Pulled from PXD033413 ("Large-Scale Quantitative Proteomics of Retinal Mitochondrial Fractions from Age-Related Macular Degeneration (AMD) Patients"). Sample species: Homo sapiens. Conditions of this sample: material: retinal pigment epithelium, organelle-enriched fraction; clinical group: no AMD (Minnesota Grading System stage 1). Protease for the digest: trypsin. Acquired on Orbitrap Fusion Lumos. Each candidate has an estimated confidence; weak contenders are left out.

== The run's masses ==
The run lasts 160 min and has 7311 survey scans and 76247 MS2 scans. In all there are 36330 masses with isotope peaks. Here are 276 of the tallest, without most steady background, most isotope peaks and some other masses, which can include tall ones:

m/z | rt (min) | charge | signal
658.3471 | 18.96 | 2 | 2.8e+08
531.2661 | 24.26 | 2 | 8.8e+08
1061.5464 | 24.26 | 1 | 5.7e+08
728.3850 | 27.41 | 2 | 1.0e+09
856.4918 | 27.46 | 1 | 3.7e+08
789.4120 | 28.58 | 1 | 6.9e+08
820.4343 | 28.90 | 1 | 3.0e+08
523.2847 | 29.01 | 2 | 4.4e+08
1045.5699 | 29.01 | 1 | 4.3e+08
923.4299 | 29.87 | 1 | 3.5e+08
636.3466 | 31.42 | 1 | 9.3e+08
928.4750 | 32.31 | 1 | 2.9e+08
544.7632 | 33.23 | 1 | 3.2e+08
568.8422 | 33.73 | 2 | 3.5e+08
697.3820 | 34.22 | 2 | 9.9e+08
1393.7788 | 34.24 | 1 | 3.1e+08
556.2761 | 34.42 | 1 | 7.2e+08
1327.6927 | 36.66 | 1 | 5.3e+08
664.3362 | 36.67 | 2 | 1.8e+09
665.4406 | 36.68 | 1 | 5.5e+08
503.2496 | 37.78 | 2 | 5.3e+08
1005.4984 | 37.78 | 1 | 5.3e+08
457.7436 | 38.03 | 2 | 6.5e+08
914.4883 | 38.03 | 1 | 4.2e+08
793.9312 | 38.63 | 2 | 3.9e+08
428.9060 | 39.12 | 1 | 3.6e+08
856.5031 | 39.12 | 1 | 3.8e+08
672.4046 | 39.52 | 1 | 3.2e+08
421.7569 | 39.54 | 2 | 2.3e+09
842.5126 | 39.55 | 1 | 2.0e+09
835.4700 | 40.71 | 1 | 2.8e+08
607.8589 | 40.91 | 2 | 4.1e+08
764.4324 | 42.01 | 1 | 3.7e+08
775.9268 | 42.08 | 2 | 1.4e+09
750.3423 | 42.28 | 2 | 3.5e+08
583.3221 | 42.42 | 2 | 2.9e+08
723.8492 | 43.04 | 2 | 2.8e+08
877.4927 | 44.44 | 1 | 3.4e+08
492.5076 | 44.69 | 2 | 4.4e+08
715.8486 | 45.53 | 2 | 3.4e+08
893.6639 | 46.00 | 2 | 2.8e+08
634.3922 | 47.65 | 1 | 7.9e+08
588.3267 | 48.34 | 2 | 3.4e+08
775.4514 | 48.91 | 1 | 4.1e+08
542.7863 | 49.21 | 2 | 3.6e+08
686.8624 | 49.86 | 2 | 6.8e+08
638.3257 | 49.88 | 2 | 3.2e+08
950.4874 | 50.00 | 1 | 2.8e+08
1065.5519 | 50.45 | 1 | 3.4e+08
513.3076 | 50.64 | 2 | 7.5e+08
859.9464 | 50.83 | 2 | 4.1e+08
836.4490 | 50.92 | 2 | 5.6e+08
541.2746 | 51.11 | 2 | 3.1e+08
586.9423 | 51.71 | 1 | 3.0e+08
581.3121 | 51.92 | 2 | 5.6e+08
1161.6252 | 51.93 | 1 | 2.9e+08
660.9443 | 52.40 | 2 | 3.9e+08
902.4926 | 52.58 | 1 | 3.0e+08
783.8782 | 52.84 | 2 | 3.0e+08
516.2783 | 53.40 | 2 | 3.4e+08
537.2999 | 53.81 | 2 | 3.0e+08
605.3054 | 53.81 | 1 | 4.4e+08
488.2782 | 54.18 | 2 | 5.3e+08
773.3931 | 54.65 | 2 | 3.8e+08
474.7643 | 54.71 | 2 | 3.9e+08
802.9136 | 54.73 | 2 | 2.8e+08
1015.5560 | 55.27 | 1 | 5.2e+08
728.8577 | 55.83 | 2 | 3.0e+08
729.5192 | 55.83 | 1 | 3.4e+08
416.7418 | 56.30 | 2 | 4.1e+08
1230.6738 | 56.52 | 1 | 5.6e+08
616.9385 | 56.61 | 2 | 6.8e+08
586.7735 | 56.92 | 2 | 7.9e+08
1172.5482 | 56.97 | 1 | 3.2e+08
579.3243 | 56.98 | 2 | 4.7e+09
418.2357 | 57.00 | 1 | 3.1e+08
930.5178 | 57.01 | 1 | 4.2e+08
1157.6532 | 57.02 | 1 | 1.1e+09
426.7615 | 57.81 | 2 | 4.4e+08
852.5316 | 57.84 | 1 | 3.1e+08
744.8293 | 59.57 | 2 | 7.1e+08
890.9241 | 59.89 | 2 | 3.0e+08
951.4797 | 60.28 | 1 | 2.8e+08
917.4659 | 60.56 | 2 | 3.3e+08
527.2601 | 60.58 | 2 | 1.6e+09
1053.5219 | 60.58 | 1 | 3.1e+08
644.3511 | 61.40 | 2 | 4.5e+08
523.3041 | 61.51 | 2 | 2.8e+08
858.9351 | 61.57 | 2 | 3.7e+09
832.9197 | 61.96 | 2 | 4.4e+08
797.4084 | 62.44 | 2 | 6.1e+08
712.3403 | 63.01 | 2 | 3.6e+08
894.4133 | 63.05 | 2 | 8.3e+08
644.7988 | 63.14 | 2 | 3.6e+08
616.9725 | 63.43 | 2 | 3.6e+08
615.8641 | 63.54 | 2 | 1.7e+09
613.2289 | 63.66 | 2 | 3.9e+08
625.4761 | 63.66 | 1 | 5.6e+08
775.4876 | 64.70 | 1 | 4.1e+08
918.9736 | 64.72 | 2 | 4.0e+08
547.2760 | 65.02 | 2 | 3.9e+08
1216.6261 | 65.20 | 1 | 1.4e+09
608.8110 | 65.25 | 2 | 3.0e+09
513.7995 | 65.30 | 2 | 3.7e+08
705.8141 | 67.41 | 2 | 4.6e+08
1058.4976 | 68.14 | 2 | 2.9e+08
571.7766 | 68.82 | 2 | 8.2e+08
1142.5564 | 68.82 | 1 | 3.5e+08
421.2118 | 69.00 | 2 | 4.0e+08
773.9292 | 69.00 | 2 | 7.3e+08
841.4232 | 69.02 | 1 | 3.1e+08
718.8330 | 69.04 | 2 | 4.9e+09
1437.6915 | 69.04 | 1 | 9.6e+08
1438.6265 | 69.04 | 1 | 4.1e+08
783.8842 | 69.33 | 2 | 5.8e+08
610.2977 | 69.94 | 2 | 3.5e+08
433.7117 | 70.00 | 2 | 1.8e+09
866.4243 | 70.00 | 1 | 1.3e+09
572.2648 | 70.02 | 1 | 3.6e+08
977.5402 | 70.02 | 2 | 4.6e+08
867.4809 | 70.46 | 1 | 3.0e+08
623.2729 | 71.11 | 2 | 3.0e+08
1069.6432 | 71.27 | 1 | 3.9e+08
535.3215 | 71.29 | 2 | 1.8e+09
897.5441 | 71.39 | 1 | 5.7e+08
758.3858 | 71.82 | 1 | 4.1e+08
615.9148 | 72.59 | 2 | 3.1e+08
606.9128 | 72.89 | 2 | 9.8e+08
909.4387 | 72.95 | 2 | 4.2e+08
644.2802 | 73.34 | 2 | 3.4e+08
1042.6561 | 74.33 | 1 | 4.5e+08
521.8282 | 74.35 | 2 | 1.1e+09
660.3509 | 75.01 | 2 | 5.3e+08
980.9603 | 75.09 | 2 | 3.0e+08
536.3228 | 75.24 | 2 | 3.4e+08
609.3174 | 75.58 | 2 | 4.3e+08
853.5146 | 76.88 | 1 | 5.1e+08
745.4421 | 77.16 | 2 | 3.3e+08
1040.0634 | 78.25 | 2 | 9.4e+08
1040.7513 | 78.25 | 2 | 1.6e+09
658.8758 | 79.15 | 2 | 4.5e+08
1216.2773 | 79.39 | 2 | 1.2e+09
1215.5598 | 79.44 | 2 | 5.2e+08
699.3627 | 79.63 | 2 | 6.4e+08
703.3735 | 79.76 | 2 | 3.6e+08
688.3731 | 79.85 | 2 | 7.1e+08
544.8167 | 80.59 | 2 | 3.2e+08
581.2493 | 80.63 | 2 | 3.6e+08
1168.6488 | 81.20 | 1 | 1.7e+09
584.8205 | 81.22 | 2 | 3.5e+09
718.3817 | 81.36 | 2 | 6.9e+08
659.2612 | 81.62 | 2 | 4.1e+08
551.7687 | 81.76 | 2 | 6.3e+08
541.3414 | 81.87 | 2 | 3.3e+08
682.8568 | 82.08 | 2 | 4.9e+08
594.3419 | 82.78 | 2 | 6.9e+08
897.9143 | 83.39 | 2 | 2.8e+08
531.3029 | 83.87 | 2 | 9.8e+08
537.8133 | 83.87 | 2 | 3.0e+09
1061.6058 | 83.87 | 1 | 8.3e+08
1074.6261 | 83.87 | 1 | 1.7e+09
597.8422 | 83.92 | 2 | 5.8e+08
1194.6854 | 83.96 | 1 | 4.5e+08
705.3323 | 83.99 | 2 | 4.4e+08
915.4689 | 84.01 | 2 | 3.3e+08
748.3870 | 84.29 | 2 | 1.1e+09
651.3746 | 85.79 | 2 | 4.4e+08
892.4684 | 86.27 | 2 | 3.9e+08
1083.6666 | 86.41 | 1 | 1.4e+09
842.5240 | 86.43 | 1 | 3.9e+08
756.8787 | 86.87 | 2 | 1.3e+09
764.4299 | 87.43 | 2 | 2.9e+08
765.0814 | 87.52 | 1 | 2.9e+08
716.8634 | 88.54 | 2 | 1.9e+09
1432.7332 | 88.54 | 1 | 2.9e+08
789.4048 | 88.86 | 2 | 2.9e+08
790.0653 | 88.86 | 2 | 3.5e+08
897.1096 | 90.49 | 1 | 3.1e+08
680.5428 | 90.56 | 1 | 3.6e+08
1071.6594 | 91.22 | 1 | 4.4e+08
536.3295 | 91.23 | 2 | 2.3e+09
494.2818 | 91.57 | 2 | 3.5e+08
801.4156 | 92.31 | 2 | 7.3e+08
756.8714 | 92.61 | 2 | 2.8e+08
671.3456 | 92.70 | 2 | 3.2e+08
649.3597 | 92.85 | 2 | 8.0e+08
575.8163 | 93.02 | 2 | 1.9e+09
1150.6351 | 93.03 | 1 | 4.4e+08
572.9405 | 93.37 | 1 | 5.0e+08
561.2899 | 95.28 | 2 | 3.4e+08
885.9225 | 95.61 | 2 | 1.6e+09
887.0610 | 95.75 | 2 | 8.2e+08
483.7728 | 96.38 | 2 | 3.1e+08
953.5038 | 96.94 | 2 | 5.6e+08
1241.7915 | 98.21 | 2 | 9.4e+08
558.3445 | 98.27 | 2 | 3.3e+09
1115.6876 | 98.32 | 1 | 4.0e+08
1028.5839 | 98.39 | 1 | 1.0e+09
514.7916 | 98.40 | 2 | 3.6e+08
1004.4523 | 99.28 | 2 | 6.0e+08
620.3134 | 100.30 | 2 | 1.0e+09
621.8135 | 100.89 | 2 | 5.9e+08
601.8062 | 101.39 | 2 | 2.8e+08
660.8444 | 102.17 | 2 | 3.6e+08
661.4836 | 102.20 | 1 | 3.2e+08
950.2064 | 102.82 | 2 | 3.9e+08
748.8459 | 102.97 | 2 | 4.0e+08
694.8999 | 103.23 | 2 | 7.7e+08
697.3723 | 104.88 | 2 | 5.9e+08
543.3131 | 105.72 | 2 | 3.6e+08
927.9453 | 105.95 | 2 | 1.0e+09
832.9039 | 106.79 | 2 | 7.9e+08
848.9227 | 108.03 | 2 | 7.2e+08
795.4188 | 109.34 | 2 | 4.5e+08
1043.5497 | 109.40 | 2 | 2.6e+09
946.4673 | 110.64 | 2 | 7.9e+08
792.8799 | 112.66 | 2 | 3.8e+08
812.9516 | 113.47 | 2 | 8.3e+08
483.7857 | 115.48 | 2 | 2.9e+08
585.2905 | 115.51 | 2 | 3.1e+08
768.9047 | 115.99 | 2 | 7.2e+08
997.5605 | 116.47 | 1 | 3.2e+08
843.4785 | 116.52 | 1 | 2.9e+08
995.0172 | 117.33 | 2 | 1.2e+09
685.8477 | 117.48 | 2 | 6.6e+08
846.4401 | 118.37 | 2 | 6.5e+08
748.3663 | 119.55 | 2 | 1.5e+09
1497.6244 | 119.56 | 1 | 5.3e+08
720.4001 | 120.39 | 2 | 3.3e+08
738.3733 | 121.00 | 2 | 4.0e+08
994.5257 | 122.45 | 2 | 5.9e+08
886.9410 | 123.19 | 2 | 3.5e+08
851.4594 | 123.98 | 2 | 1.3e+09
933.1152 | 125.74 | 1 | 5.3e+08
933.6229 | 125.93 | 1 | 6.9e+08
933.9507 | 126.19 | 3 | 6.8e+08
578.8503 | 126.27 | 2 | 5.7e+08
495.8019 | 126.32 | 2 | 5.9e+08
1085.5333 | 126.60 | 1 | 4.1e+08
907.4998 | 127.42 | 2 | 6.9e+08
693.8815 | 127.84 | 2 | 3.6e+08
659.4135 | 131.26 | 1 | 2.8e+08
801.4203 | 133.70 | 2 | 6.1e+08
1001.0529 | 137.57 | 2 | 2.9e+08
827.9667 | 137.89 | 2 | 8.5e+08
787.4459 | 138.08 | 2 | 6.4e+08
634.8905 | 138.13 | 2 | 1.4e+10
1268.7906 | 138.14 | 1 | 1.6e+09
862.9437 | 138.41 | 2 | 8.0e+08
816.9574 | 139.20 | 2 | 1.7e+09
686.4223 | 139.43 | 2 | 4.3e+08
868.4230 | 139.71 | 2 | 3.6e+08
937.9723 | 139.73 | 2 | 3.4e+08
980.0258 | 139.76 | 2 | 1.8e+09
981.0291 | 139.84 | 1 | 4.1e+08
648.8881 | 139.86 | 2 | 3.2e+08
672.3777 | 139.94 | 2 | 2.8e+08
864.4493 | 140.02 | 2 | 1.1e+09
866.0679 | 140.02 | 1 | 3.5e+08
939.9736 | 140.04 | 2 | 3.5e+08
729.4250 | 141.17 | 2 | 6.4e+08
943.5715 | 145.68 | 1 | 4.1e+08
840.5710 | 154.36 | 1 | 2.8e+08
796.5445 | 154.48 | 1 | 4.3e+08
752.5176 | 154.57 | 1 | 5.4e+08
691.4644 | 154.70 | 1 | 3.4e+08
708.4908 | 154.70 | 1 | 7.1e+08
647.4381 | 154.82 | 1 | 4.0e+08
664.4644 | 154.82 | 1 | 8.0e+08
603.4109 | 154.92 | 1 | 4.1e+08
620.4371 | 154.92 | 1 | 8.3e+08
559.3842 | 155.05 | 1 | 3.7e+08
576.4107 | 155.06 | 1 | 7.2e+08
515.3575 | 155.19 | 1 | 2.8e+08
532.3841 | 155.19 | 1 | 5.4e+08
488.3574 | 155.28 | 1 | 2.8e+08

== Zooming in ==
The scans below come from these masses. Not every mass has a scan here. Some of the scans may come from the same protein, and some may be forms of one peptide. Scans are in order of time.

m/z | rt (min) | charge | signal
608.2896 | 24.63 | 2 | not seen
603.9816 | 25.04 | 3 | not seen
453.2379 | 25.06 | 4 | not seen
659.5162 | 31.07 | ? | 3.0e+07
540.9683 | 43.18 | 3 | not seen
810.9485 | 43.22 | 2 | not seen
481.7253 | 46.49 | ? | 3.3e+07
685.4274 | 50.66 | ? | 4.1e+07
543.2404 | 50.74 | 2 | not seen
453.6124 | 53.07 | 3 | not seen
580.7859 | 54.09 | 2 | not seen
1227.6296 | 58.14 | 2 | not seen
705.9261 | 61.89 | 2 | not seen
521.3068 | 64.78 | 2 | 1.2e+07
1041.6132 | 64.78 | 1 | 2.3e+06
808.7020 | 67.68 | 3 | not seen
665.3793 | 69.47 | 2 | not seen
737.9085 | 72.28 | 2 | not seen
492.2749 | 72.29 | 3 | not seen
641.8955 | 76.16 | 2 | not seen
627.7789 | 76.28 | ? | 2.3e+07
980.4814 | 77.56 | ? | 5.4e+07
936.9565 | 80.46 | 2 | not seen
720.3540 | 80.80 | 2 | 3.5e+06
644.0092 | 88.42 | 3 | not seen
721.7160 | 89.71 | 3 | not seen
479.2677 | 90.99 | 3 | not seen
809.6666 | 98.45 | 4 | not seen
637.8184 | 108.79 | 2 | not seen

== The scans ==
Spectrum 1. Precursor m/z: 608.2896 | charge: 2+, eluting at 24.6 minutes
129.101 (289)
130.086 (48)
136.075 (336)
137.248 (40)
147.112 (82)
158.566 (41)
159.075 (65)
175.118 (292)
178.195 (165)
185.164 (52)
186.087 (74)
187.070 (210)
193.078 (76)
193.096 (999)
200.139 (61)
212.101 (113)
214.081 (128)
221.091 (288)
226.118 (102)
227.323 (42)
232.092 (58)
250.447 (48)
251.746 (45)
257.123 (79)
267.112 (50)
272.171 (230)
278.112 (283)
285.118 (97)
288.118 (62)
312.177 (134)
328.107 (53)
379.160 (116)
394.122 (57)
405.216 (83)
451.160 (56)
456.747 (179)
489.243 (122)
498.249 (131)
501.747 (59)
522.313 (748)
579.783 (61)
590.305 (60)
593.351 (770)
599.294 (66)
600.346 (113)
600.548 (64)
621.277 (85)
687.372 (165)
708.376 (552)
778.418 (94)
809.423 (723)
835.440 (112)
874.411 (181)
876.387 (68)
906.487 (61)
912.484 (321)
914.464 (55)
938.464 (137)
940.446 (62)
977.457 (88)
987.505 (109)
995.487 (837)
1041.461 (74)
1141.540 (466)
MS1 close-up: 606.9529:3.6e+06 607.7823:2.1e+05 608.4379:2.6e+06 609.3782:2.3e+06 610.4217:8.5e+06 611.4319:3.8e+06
Putative peptide: GYGETDAPIHR (prob. 99%)
Source protein: Epoxide hydrolase 4 (EPHX4, Q8IUS5)
Fragment annotation:
175.118	y1
312.177	y2
522.313	y4
593.351	y5
708.376	y6
809.423	y7
405.216	y7^2
938.464	y8
995.487	y9
498.249	y9^2
579.783	y10^2
221.091	b2
278.112	b3
1041.461	b10
489.243	y9-18^2
193.096	a2
159.075	int. GE-28
187.070	int. GE
288.118	int. GET
136.075	imm(Y)

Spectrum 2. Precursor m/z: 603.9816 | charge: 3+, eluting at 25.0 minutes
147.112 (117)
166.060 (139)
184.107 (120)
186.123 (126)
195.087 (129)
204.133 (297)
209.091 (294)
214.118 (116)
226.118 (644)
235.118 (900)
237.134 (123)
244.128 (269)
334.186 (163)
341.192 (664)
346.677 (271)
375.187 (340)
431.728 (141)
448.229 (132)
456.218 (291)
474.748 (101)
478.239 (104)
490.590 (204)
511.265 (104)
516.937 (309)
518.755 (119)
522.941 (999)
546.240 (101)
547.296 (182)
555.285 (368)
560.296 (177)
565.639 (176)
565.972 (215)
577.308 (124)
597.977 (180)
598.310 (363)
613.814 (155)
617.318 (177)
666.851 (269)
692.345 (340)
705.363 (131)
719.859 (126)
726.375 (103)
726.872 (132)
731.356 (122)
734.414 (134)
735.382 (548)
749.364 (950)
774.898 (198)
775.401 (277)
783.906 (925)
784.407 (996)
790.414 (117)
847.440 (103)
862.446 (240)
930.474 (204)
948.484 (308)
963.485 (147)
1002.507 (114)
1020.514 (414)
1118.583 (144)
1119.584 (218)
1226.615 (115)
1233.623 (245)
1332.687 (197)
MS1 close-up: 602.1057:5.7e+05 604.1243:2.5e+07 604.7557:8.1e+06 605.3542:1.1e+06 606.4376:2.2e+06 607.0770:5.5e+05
Putative peptide: DKPHVNVGTIGHVDHGK (prob. 99%)
Source protein: Elongation factor Tu, mitochondrial (TUFM, P49411)
Fragment annotation:
147.112	y1
204.133	y2
341.192	y3
456.218	y4
555.285	y5
692.345	y6
346.677	y6^2
749.364	y7
375.187	y7^2
862.446	y8
431.728	y8^2
1020.514	y10
1119.584	y11
560.296	y11^2
1233.623	y12
617.318	y12^2
1332.687	y13
666.851	y13^2
490.590	y14^3
783.906	y15^2
522.941	y15^3
565.639	y16^3
244.128	b2
478.239	b4
577.308	b5
790.414	b7
847.440	b8
948.484	b9
474.748	b9^2
1118.583	b11
735.382	b14^2
186.123	y2-18
731.356	y7-18
1002.507	y10-18
774.898	y15-18^2
226.118	b2-18
930.474	b9-18
726.375	b14-18^2
597.977	p-18^3
598.310	p-17^3
195.087	int. GH
214.118	int. VN
235.118	int. PH
237.134	int. HV
334.186	int. PHV
448.229	int. PHVN
547.296	int. PHVNV
565.972	y16^3 isotope
726.872	b14-18^2 isotope
775.401	y15-18^2 isotope
784.407	y15^2 isotope

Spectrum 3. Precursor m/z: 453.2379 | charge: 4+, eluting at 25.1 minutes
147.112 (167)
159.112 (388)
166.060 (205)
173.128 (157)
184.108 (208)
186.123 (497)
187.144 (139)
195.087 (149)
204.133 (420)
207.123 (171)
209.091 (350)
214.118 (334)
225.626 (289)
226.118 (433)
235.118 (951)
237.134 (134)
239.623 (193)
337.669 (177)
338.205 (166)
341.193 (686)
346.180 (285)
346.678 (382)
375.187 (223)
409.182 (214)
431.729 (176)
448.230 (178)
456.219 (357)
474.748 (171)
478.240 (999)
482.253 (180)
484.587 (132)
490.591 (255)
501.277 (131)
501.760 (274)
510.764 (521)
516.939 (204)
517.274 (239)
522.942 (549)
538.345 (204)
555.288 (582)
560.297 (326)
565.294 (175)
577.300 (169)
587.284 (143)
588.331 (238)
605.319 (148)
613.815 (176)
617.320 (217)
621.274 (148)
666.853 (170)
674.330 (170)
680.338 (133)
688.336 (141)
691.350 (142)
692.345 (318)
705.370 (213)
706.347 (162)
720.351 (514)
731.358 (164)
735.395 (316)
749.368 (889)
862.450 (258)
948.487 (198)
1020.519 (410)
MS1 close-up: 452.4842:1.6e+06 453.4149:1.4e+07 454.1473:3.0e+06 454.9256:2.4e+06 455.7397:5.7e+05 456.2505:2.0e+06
The same neutral mass as scan 2, at another charge and at about the same time. The peaks in common include that scan's y7^2, y8, y8^2, y10, y11^2, y12^2, y13^2 and y15^3.
Putative peptide: DKPHVNVGTIGHVDHGK (prob. 99%)
Source protein: Elongation factor Tu, mitochondrial (TUFM, P49411)
Fragment annotation:
147.112	y1
204.133	y2
341.193	y3
456.219	y4
555.288	y5
692.345	y6
346.678	y6^2
749.368	y7
375.187	y7^2
862.450	y8
431.729	y8^2
482.253	y9^2
1020.519	y10
510.764	y10^2
560.297	y11^2
617.320	y12^2
666.853	y13^2
522.942	y15^3
478.240	b4
239.623	b4^2
691.350	b6
346.180	b6^2
948.487	b9
474.748	b9^2
490.591	b14^3
186.123	y2-18
731.358	y7-18
501.760	y10-18^2
226.118	b2-18
674.330	b6-17
337.669	b6-17^2
195.087	int. GH
207.123	int. PH-28
214.118	int. VN
235.118	int. PH
237.134	int. HV
409.182	int. GHVD
448.230	int. PHVN

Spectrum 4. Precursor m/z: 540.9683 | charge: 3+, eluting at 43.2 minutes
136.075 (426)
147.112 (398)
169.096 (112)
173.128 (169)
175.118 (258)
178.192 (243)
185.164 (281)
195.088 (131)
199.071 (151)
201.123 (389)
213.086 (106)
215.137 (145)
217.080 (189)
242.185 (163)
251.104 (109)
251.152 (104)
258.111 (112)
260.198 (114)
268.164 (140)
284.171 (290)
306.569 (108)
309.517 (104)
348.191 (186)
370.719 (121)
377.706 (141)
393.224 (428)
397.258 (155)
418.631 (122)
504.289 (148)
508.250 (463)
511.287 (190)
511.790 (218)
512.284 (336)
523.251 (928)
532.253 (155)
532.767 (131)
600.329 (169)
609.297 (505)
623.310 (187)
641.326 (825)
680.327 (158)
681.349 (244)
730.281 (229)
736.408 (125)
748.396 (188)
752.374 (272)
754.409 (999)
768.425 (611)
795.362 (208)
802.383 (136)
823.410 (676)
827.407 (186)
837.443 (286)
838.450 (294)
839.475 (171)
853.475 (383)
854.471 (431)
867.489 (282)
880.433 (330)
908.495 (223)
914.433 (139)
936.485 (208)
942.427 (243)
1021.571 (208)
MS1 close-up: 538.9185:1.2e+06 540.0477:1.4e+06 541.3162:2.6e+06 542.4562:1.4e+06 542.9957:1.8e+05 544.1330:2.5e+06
Putative peptide: LKQETPAVLEDLHK (prob. 99%)
Source protein: Polyamine-transporting ATPase 13A3 (ATP13A3, Q9H7F0)
Fragment annotation:
147.112	y1
284.171	y2
397.258	y3
512.284	y4
641.326	y5
754.409	y6
377.706	y6^2
853.475	y7
1021.571	y9
511.287	y9^2
242.185	b2
600.329	b5
768.425	b7
867.489	b8
623.310	y5-18
736.408	y6-18
681.349	y12-18^2
268.164	int. PAV
511.790	y9^2 isotope
Likely co-fragmented peptide: VIGHYAGEDATDAFR, 3+, precursor 541.26. Ions: y1 175.118, y3 393.224, y4 508.250, y5 609.297, y7 795.362, b8 827.407, b9 942.427

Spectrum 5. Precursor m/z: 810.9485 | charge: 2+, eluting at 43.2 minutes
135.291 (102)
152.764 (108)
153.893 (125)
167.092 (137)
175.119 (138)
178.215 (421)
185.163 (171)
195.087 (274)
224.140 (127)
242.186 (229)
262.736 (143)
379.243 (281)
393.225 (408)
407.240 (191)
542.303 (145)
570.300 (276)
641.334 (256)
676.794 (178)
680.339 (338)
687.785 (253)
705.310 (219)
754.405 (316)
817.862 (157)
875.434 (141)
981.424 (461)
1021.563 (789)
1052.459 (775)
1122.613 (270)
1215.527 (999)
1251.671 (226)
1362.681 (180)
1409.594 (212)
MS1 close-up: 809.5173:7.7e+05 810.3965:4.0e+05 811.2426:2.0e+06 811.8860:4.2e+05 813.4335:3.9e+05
Same neutral mass as scan 4, at another charge and at about the same time. The peaks in common include that scan's b2, y5, y6 and y9.
Putative peptide: LKQETPAVLEDLHK (prob. 90%)
Source protein: Polyamine-transporting ATPase 13A3 (ATP13A3, Q9H7F0)
Fragment annotation:
641.334	y5
754.405	y6
1021.563	y9
1122.613	y10
1251.671	y11
242.186	b2
379.243	y3-18
1362.681	y12-17
Likely co-fragmented peptide: VIGHYAGEDATDAFR, 2+, precursor 811.38. Ions: y1 175.119, y3 393.225, b4 407.240, b5 570.300, y6 680.339, y9 981.424, y10 1052.459, y11 1215.527

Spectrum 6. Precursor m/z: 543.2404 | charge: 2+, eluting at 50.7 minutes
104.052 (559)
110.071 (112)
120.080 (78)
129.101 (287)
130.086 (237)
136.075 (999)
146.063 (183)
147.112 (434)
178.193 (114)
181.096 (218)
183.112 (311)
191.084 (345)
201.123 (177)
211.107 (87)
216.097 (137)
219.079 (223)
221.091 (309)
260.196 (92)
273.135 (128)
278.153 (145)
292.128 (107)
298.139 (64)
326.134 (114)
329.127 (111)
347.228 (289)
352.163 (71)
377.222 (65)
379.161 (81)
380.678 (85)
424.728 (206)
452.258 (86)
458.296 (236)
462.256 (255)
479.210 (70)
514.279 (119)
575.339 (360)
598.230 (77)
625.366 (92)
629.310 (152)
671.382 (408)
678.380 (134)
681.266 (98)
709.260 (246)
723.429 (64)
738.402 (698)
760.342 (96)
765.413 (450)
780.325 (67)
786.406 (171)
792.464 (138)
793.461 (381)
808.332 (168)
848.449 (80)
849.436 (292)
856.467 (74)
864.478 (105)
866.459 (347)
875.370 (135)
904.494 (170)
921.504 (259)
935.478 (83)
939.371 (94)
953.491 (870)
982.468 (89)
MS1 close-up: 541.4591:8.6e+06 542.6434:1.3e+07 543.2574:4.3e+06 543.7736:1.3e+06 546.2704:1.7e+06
Putative peptide: [Gln->pyro-Glu]-QVDMDHVMK (prob. 99%)
Source protein: Phospholipase ABHD3 (ABHD3, Q8WU67)
Fragment annotation:
147.112	y1
278.153	y2
377.222	y3
514.279	y4
629.310	y5
760.342	y6
380.678	y6^2
875.370	y7
211.107	b2
326.134	b3
709.260	b6
808.332	b7
939.371	b8
129.101	y1-18
130.086	y1-17
479.210	y8-17^2
183.112	a2
298.139	a3
681.266	a6
352.163	int. DHV
104.052	imm(M)
110.071	imm(H)
Likely co-fragmented peptide: MSQYLDSLK, 2+, precursor 542.77. Ions: b2 219.079, y2 260.196, y3 347.228, y4 462.256, y5 575.339, y6 738.402, y7 866.459, y8 953.491

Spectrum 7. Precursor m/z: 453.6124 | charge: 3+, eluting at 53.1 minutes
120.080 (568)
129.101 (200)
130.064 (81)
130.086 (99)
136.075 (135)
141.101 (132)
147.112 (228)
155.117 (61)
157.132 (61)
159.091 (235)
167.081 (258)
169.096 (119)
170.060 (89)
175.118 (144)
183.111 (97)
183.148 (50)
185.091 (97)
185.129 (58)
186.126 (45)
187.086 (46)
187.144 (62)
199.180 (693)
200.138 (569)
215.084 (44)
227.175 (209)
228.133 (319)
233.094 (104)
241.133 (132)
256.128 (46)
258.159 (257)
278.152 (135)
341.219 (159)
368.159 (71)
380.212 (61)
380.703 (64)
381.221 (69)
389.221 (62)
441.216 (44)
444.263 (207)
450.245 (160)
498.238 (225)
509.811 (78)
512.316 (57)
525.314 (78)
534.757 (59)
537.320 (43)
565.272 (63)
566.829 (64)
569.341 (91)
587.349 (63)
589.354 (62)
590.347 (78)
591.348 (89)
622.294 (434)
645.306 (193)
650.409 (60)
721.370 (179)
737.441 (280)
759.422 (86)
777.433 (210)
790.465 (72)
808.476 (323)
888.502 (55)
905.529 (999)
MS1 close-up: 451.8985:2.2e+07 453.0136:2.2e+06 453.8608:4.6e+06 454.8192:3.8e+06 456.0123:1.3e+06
Putative peptide: LLNLPASLRPHK (prob. 99%)
Source protein: Trafficking protein particle complex subunit 9 (TRAPPC9, Q96Q05)
Fragment annotation:
147.112	y1
381.221	y3
537.320	y4
650.409	y5
737.441	y6
808.476	y7
905.529	y8
509.811	y9^2
566.829	y10^2
227.175	b2
341.219	b3
129.101	y1-18
130.086	y1-17
790.465	y7-18
888.502	y8-17
444.263	y8-18^2
199.180	a2
256.128	int. PAS
525.314	int. PASLR

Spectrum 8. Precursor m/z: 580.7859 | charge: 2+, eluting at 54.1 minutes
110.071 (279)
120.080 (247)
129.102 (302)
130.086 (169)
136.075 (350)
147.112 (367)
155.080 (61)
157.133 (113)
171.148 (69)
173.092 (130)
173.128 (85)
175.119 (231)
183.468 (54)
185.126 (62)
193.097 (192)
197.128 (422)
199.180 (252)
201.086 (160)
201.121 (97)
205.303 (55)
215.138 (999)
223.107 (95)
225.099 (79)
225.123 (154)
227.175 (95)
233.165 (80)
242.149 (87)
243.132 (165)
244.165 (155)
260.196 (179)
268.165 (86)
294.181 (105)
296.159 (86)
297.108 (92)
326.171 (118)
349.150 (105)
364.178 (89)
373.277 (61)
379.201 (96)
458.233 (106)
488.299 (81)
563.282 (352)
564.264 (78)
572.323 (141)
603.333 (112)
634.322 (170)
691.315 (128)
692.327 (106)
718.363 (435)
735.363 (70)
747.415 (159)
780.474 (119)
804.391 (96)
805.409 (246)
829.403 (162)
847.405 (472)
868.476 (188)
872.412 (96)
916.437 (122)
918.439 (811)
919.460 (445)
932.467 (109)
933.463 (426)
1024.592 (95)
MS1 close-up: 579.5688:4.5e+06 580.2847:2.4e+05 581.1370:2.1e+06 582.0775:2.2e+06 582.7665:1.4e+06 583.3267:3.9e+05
Putative peptide: ELAEDDS[Formyl]ILK (prob. 90%)
Source protein: ATP synthase F(0) complex subunit e, mitochondrial (ATP5ME, P56385)
Fragment annotation:
147.112	y1
260.196	y2
373.277	y3
488.299	y4
603.333	y5
718.363	y6
847.405	y7
918.439	y8
243.132	b2
129.102	y1-18
130.086	y1-17
829.403	y7-18
225.123	b2-18
296.159	b3-18
215.138	a2

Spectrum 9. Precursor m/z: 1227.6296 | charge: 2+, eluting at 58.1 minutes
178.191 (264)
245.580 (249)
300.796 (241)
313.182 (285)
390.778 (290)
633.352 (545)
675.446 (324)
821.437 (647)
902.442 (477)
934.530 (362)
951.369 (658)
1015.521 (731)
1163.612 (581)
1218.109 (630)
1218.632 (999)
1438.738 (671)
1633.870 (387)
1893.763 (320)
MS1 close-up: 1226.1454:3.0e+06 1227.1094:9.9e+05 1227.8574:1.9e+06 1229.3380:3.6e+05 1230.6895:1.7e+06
Putative peptide: KPSGVGSSAMITSSGATITSGSATLGK selected as M+1 (prob. 90%)
Source protein: Neuron navigator 3 (NAV3, Q8IVL0)
Fragment annotation:
633.352	y7
821.437	y9
934.530	y10
1163.612	y13
1438.738	y16
313.182	b3
902.442	b10
1015.521	b11
1218.109	p-18^2
1218.632	p-17^2

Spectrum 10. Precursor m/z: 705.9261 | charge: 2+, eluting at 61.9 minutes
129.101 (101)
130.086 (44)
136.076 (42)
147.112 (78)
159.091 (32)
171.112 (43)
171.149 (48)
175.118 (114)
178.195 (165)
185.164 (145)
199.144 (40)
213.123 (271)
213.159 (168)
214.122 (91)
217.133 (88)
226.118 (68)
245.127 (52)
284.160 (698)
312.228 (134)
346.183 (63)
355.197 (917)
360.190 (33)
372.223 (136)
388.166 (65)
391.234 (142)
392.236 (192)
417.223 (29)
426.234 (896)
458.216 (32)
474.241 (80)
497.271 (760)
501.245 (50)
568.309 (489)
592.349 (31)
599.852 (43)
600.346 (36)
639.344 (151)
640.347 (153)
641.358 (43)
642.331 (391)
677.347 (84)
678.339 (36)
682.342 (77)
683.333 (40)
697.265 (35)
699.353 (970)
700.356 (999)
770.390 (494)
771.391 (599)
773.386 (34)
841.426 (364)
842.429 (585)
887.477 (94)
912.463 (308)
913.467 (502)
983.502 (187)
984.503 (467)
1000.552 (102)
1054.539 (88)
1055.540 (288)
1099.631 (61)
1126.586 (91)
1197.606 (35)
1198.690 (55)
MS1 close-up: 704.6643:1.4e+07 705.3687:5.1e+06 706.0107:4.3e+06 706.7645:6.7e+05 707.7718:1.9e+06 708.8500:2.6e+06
Putative peptide: LVVVLC[Carbamidomethyl]NLKPQK (prob. 90%)
Source protein: Tyrosine--tRNA ligase, cytoplasmic (YARS1, P54577)
Fragment annotation:
147.112	y1
372.223	y3
887.477	y7
1000.552	y8
1099.631	y9
1198.690	y10
599.852	y10^2
213.159	b2
312.228	b3
129.101	y1-18
130.086	y1-17
355.197	y3-17
185.164	a2

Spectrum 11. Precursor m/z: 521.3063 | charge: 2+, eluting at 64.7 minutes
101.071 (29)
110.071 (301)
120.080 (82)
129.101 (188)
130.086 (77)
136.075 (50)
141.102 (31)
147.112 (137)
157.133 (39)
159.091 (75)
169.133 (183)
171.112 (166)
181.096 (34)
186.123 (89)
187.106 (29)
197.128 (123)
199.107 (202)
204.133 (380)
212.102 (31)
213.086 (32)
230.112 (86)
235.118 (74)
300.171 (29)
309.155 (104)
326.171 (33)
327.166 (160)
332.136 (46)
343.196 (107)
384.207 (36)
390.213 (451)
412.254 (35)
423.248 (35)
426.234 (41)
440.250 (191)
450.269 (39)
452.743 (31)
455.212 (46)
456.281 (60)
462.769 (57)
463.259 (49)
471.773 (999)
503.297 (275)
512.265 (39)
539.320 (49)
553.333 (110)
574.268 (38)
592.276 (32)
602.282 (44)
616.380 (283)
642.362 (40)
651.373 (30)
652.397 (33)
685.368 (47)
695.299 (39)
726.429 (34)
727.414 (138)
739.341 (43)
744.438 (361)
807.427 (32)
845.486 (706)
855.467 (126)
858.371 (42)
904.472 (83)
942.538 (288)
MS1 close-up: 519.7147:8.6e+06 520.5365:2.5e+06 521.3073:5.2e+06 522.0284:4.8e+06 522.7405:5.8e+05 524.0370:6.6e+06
Putative peptide: VPTQIIWGK (prob. 99%)
Source protein: Monoacylglycerol lipase ABHD6 (ABHD6, Q9BV23)
Fragment annotation:
147.112	y1
204.133	y2
390.213	y3
503.297	y4
616.380	y5
744.438	y6
845.486	y7
423.248	y7^2
942.538	y8
471.773	y8^2
197.128	b2
426.234	b4
539.320	b5
652.397	b6
129.101	y1-18
130.086	y1-17
186.123	y2-18
187.106	y2-17
727.414	y6-17
462.769	y8-18^2
463.259	y8-17^2
169.133	a2
171.112	int. PT-28
181.096	int. PT-18
199.107	int. PT
212.102	int. TQ-18
230.112	int. TQ
300.171	int. IW
309.155	int. PTQ-18
327.166	int. PTQ
343.196	int. TQI
440.250	int. PTQI
456.281	int. TQII
553.333	int. PTQII
101.071	imm(Q)
159.091	imm(W)

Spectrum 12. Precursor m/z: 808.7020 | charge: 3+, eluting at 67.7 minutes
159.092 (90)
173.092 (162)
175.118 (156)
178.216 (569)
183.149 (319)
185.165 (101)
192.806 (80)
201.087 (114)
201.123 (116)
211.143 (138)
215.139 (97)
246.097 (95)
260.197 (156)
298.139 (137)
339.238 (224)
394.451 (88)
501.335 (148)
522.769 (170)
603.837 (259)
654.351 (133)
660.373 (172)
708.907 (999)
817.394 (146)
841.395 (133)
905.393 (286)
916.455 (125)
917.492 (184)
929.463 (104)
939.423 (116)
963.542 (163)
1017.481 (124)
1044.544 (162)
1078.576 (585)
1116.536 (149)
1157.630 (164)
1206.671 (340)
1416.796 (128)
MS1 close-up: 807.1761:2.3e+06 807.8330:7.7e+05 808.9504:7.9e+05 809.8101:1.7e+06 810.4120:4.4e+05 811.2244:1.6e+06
Putative peptide: no confident match

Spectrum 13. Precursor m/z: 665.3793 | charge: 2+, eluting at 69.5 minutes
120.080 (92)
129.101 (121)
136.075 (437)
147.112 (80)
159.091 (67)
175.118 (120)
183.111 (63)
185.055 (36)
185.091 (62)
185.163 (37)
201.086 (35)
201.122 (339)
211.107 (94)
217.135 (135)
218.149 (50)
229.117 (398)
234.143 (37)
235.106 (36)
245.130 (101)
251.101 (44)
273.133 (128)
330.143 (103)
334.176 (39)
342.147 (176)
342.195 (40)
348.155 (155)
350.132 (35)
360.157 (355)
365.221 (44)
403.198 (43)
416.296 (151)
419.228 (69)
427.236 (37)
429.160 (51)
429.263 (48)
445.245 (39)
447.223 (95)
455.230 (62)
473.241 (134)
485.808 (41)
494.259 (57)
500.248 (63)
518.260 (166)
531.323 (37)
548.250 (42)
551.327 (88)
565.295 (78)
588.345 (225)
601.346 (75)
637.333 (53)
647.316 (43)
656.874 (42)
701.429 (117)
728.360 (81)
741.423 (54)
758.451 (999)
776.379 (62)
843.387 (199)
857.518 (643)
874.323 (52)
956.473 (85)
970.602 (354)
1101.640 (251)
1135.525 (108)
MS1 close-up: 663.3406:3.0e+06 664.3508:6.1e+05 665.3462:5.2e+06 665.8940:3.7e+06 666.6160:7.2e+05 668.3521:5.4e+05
Putative peptide: EVMLVGIGDKIR (prob. 99%)
Source protein: ATP synthase F(1) complex subunit gamma, mitochondrial (ATP5F1C, P36542)
Fragment annotation:
175.118	y1
416.296	y3
531.323	y4
588.345	y5
701.429	y6
758.451	y7
857.518	y8
429.263	y8^2
970.602	y9
485.808	y9^2
1101.640	y10
551.327	y10^2
229.117	b2
360.157	b3
473.241	b4
741.423	y7-17
211.107	b2-18
342.147	b3-18
455.230	b4-18
201.122	a2
445.245	a4
217.135	int. ML-28
245.130	int. ML

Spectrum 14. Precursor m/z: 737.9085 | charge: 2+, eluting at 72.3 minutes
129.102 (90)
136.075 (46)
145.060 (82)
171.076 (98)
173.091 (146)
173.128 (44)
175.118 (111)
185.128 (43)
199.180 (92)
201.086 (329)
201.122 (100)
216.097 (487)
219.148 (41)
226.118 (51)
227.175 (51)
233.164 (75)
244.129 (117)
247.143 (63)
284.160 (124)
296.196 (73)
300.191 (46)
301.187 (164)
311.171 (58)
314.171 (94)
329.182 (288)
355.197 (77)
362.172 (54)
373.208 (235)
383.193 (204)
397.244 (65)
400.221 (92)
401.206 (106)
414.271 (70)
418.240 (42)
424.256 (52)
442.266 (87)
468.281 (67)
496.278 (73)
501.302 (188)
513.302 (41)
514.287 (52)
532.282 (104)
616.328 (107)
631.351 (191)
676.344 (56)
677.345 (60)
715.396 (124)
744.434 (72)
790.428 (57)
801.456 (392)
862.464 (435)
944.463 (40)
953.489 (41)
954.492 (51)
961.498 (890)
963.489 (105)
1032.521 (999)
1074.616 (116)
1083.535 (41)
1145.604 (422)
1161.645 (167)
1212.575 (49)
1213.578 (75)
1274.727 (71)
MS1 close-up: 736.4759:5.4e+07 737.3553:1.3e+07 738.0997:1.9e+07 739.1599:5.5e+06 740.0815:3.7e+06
Putative peptide: AELSLVFVDKPEK (prob. 99%)
Source protein: Long-chain-fatty-acid--CoA ligase 1 (ACSL1, P33121)
Fragment annotation:
373.208	y3
501.302	y4
616.328	y5
715.396	y6
862.464	y7
1074.616	y9
1161.645	y10
1274.727	y11
201.086	b2
314.171	b3
401.206	b4
514.287	b5
129.102	y1-18
355.197	y3-18
383.193	b4-18
496.278	b5-18
173.091	a2
300.191	int. SLV
362.172	int. FVD

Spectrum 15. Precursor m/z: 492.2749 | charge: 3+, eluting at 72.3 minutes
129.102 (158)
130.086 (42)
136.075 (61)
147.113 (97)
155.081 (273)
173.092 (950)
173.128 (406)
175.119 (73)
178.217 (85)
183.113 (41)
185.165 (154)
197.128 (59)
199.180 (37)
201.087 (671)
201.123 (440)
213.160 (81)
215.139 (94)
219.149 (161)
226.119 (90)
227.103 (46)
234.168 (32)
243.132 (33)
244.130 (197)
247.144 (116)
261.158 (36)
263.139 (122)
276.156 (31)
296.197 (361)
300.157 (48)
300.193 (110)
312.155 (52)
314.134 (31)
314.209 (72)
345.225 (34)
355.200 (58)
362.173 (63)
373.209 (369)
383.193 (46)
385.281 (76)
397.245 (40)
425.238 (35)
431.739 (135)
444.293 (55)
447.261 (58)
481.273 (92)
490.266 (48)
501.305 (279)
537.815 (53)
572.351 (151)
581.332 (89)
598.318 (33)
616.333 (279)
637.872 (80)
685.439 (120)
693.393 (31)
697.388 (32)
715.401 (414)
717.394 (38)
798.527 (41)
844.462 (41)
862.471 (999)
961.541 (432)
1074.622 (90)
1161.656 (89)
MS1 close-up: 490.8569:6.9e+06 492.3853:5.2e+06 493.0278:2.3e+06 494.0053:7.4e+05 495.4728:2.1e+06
The same neutral mass as scan 14, in a different charge state and at about the same time. Recurring here: that scan's b2, y3, y4, y5, y6, y7, y9 and y10.
Putative peptide: AELSLVFVDKPEK (prob. 99%)
Source protein: Long-chain-fatty-acid--CoA ligase 1 (ACSL1, P33121)
Fragment annotation:
147.113	y1
276.156	y2
373.209	y3
501.305	y4
616.333	y5
715.401	y6
862.471	y7
431.739	y7^2
961.541	y8
481.273	y8^2
1074.622	y9
537.815	y9^2
1161.656	y10
581.332	y10^2
637.872	y11^2
201.087	b2
129.102	y1-18
130.086	y1-17
355.200	y3-18
598.318	y5-18
300.157	y5-17^2
697.388	y6-18
844.462	y7-18
693.393	y12-18^2
383.193	b4-18
173.092	a2
173.128	int. LS-28
183.113	int. LS-18
185.165	int. LV-28
201.123	int. LS
213.160	int. LV
219.149	int. VF-28
227.103	int. PE
244.130	int. DK
247.144	int. VF
296.197	int. LSL-18
300.193	int. SLV
314.209	int. LSL
362.173	int. FVD
447.261	int. SLVF
490.266	int. FVDK

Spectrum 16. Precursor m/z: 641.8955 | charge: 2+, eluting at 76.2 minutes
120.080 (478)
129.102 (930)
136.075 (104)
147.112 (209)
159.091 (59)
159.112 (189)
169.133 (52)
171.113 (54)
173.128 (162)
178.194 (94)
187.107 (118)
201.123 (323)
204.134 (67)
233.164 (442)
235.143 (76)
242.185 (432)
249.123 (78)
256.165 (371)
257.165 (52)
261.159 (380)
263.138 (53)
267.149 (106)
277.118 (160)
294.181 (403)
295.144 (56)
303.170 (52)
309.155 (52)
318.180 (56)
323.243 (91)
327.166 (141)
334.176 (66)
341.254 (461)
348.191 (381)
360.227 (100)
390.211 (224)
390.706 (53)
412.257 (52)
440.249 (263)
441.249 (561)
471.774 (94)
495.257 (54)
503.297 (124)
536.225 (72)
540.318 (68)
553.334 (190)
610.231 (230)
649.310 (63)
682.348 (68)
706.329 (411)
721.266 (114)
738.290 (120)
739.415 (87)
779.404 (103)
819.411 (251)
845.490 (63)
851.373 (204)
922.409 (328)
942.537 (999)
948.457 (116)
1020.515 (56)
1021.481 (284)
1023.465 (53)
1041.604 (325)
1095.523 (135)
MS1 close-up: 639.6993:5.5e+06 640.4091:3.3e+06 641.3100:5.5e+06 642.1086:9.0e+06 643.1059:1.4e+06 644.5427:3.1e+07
Against scan 11, the neutral mass is about 241.18 Da heavier. Recurring here: scan 11's y1, y2, y3, y4, y7, y8 and y8^2.
Putative peptide: IKVPTQIIWGK (prob. 99%)
Source protein: Monoacylglycerol lipase ABHD6 (ABHD6, Q9BV23)
Fragment annotation:
147.112	y1
204.134	y2
390.211	y3
503.297	y4
845.490	y7
942.537	y8
471.774	y8^2
1041.604	y9
242.185	b2
341.254	b3
129.102	y1-18
187.107	y2-17
323.243	b3-18
309.155	int. PTQ-18
327.166	int. PTQ
440.249	int. PTQI
553.334	int. PTQII
739.415	int. PTQIIW
159.091	imm(W)
Likely co-fragmented peptide: LFVALQGC[Carbamidomethyl]MDK, 2+, precursor 641.32. Ions: b2 261.159, b3 360.227, y5 610.231, y6 738.290, y7 851.373, y8 922.409, y9 1021.481

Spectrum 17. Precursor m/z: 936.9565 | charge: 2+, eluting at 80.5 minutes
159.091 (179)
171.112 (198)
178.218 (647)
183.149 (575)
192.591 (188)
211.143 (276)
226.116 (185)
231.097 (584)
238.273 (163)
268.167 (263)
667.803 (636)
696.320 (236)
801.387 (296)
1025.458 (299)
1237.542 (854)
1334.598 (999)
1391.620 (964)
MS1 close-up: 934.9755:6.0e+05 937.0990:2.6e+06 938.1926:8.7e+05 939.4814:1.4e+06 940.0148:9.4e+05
Putative peptide: AVTPLGPPDAEYWNSQK (prob. 90%)
Source protein: HLA class II histocompatibility antigen, DQ beta 1 chain (HLA-DQB1, P01920)
Fragment annotation:
1025.458	y8
1237.542	y10
1334.598	y11
667.803	y11^2
1391.620	y12
696.320	y12^2
801.387	y14^2
171.112	b2
183.149	int. PL-28
211.143	int. PL
268.167	int. PLG
159.091	imm(W)

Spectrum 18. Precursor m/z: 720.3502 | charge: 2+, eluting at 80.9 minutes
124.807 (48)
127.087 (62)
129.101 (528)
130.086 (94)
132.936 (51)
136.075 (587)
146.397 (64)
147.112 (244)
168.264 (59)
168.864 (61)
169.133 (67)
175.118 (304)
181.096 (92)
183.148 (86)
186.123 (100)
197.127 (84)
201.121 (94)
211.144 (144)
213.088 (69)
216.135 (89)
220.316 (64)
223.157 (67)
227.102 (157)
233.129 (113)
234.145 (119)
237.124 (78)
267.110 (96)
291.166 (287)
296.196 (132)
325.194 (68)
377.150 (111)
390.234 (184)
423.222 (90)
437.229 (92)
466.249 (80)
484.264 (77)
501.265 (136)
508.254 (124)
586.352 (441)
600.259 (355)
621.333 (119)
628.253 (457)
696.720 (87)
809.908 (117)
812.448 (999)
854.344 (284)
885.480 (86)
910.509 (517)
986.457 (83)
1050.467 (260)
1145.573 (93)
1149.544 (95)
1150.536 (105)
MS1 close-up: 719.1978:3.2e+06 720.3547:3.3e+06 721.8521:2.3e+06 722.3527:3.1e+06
Putative peptide: C[Pyro-carbamidomethyl]SFLHPEPVVGSK (prob. 65%)
Source protein: Bombesin receptor-activated protein C6orf89 (C6orf89, Q6UWU4), if the peptide is right
Fragment annotation:
147.112	y1
234.145	y2
291.166	y3
390.234	y4
586.352	y6
812.448	y8
628.253	b5
854.344	b7
1050.467	b9
1149.544	b10
129.101	y1-18
130.086	y1-17
216.135	y2-18
466.249	y9-18^2
600.259	a5
296.196	int. PVV
423.222	int. PEPV

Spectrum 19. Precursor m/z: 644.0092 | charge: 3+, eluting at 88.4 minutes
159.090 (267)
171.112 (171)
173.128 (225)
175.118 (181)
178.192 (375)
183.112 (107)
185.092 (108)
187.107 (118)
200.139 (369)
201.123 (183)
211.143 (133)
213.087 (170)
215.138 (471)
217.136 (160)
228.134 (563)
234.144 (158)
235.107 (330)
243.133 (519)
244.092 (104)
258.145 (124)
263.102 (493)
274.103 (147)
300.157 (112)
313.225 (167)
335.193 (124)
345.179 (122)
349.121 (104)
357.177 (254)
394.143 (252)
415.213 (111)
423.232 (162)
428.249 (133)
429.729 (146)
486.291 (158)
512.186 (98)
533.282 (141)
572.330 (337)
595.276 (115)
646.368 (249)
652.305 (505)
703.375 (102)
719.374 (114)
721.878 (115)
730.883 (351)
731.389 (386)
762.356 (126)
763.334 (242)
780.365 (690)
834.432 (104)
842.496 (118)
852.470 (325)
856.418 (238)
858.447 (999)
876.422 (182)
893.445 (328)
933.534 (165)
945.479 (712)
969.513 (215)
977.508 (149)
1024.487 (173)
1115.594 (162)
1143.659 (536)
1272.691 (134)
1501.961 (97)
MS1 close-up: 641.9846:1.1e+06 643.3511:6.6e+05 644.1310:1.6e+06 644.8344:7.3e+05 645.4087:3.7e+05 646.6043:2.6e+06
Putative peptide: LENIGMEPLEKLEVTSK (prob. 99%)
Source protein: Trafficking protein particle complex subunit 9 (TRAPPC9, Q96Q05)
Fragment annotation:
234.144	y2
335.193	y3
933.534	y8
1143.659	y10
572.330	y10^2
1272.691	y11
730.883	y13^2
243.133	b2
357.177	b3
721.878	y13-18^2
215.138	a2
731.389	y13^2 isotope
Likely co-fragmented peptide: DFMIQGGDFTR, 2+, precursor 643.79. Ions: y1 175.118, b2 263.102, b3 394.143, y3 423.232, y6 652.305, y7 780.365, y8 893.445, y9 1024.487

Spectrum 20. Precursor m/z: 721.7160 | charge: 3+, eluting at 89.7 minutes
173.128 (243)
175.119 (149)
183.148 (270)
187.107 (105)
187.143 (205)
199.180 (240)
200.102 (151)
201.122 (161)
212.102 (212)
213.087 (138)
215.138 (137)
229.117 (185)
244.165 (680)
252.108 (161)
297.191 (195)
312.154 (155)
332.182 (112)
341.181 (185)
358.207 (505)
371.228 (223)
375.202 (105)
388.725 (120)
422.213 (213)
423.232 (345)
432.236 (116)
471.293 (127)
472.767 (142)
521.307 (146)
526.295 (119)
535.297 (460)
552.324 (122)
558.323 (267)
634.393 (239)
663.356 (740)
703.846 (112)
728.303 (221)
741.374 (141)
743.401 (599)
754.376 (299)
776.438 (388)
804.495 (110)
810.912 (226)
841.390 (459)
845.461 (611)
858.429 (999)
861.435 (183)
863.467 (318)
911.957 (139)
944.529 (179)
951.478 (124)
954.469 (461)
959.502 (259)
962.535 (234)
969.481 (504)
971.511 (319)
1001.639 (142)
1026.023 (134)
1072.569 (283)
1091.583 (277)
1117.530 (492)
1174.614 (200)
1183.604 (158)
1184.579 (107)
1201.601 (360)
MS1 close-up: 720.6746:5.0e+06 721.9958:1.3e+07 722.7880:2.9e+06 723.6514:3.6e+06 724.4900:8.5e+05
Putative peptide: HNLGLQLSVETLDGQSINPK (prob. 99%)
Source protein: Bone morphogenetic protein 7 (BMP7, P18075)
Fragment annotation:
244.165	y2
358.207	y3
471.293	y4
558.323	y5
743.401	y7
858.429	y8
971.511	y9
1072.569	y10
1201.601	y11
252.108	b2
422.213	b4
535.297	b5
663.356	b6
332.182	b6^2
776.438	b7
388.725	b7^2
863.467	b8
432.236	b8^2
962.535	b9
1091.583	b10
341.181	y3-17
1184.579	y11-17
845.461	b8-18
423.232	b8-18^2
944.529	b9-18
472.767	b9-18^2
1174.614	b11-18
951.478	b18-18^2
173.128	int. LS-28
187.107	int. SV
187.143	int. TL-28
201.122	int. LS
212.102	int. NP
215.138	int. TL
229.117	int. VE

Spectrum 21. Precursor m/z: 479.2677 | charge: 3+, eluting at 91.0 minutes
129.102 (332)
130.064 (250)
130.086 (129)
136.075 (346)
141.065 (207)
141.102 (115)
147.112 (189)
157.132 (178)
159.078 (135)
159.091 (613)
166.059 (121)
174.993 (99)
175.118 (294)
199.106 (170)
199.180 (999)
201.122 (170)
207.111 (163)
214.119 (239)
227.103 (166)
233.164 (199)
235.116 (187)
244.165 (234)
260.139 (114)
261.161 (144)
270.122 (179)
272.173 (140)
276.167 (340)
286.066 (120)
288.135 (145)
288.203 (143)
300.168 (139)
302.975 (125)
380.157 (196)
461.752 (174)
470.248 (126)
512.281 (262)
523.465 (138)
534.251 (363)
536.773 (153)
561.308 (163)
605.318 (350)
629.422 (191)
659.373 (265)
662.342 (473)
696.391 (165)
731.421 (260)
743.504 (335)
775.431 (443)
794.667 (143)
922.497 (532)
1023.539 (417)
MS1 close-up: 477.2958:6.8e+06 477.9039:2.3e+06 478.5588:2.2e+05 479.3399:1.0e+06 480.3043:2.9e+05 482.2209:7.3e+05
Putative peptide: LIWTFLKEETR (prob. 99%)
Source protein: Epoxide hydrolase 4 (EPHX4, Q8IUS5)
Fragment annotation:
175.118	y1
276.167	y2
534.251	y4
662.342	y5
775.431	y6
922.497	y7
461.752	y7^2
1023.539	y8
512.281	y8^2
605.318	y9^2
199.180	a2
233.164	int. FL-28
260.139	int. WT-28
261.161	int. FL
270.122	int. WT-18
272.173	int. IW-28
288.135	int. WT
300.168	int. IW
159.091	imm(W)

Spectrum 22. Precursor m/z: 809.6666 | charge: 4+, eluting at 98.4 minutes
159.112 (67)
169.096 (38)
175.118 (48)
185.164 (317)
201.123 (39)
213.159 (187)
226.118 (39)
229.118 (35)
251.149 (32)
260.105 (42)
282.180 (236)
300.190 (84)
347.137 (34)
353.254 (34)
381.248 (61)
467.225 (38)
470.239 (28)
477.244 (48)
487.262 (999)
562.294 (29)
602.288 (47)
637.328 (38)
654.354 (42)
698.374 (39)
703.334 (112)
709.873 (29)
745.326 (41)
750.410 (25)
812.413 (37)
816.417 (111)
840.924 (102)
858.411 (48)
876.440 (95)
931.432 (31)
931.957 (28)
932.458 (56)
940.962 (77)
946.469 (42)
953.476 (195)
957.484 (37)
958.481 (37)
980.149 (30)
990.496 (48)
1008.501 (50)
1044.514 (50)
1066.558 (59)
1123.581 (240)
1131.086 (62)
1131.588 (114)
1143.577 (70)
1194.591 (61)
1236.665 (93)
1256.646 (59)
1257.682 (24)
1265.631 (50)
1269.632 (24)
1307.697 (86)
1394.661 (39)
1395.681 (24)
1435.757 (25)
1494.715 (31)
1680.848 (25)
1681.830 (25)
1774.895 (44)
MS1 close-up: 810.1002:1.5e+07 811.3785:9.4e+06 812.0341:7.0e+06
Putative peptide: VLSVC[Carbamidomethyl]SSNKPAIVEAGGMQALGLHLTDPSQR (prob. 99%)
Source protein: Catenin beta-1 (CTNNB1, P35222)
Fragment annotation:
175.118	y1
487.262	y4
602.288	y5
703.334	y6
816.417	y7
953.476	y8
477.244	y8^2
1066.558	y9
1123.581	y10
562.294	y10^2
1236.665	y11
1307.697	y12
654.354	y12^2
1435.757	y13
812.413	y15^2
1680.848	y16
840.924	y16^2
876.440	y17^2
940.962	y18^2
990.496	y19^2
1131.086	y22^2
946.469	y27^3
1008.501	y29^3
213.159	b2
300.190	b3
1143.577	b11
709.873	y13-17^2
931.957	y18-18^2
932.458	y18-17^2
282.180	b3-18
381.248	b4-18
957.484	b9-18
185.164	a2
169.096	int. PA
201.123	int. LS
229.118	int. VE
251.149	int. LH
260.105	int. VC[Carbamidomethyl]
347.137	int. SVC[Carbamidomethyl]
467.225	int. HLTD
958.481	b9-18 isotope
1131.588	y22^2 isotope

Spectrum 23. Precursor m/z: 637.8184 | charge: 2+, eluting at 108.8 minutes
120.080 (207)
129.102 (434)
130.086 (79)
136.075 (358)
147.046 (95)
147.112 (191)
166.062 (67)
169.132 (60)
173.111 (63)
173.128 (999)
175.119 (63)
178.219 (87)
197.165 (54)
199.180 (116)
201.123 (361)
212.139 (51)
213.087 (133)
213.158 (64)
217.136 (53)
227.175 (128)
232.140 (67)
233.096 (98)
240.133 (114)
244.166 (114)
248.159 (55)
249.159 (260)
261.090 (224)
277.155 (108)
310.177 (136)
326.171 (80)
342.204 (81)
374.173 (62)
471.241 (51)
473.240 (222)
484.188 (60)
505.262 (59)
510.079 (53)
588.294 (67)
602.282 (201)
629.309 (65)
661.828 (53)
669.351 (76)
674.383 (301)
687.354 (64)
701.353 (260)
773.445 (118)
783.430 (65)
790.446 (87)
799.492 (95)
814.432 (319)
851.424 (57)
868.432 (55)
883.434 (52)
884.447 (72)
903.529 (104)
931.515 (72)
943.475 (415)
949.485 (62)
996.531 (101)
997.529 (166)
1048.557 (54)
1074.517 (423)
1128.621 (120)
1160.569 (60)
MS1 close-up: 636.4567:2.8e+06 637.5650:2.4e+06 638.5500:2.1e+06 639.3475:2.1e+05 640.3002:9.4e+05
Putative peptide: SLMELVEYYK (prob. 99%)
Source protein: Guanine nucleotide exchange factor VAV3 (VAV3, Q9UKW4)
Fragment annotation:
147.112	y1
310.177	y2
473.240	y3
602.282	y4
701.353	y5
814.432	y6
943.475	y7
1074.517	y8
201.123	b2
129.102	y1-18
130.086	y1-17
173.128	a2
629.309	p-17^2
213.158	int. LV
233.096	int. ME-28
261.090	int. ME
342.204	int. ELV
374.173	int. LME
505.262	int. LVEY
136.075	imm(Y)

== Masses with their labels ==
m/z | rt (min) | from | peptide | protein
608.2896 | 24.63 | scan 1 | GYGETDAPIHR | EPHX4
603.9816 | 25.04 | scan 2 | DKPHVNVGTIGHVDHGK | TUFM
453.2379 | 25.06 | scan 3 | DKPHVNVGTIGHVDHGK | TUFM
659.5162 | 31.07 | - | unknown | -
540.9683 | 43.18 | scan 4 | LKQETPAVLEDLHK | ATP13A3
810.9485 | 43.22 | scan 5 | LKQETPAVLEDLHK | ATP13A3
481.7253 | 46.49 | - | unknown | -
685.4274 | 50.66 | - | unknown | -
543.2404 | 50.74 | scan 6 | [Gln->pyro-Glu]-QVDMDHVMK | ABHD3
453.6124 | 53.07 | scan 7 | LLNLPASLRPHK | TRAPPC9
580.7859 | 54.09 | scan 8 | ELAEDDS[Formyl]ILK | ATP5ME
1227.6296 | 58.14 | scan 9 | KPSGVGSSAMITSSGATITSGSATLGK selected as M+1 | NAV3
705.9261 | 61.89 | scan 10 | LVVVLC[Carbamidomethyl]NLKPQK | YARS1
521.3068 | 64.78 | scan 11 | VPTQIIWGK | ABHD6
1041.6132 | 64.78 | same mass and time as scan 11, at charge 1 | VPTQIIWGK | ABHD6
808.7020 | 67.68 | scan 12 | unknown | -
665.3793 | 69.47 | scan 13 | EVMLVGIGDKIR | ATP5F1C
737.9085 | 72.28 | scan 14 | AELSLVFVDKPEK | ACSL1
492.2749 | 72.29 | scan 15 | AELSLVFVDKPEK | ACSL1
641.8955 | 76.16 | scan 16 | IKVPTQIIWGK | ABHD6
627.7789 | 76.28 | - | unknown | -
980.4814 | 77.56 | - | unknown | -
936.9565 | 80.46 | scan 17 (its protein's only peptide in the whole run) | AVTPLGPPDAEYWNSQK | HLA-DQB1 (rests on one peptide)
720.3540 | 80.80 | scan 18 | C[Pyro-carbamidomethyl]SFLHPEPVVGSK (uncertain) | C6orf89, if the peptide is right
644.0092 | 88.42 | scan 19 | LENIGMEPLEKLEVTSK | TRAPPC9
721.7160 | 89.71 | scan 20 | HNLGLQLSVETLDGQSINPK | BMP7
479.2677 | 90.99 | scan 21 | LIWTFLKEETR | EPHX4
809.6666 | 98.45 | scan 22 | VLSVC[Carbamidomethyl]SSNKPAIVEAGGMQALGLHLTDPSQR | CTNNB1
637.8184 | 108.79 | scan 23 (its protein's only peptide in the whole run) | SLMELVEYYK | VAV3 (rests on one peptide)

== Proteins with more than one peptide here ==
- Scans 1 and 21: 2 peptides of Epoxide hydrolase 4 (EPHX4, Q8IUS5). These scans cover residues 129-139 and 349-359 of its 362 residues.
- Scans 7 and 19: 2 peptides of Trafficking protein particle complex subunit 9 (TRAPPC9, Q96Q05). These scans cover residues 545-556 and 738-754 of its 1148 residues.
- Scans 11 and 16: 2 peptides of Monoacylglycerol lipase ABHD6 (ABHD6, Q9BV23). These scans cover residues 266-276 of its 337 residues.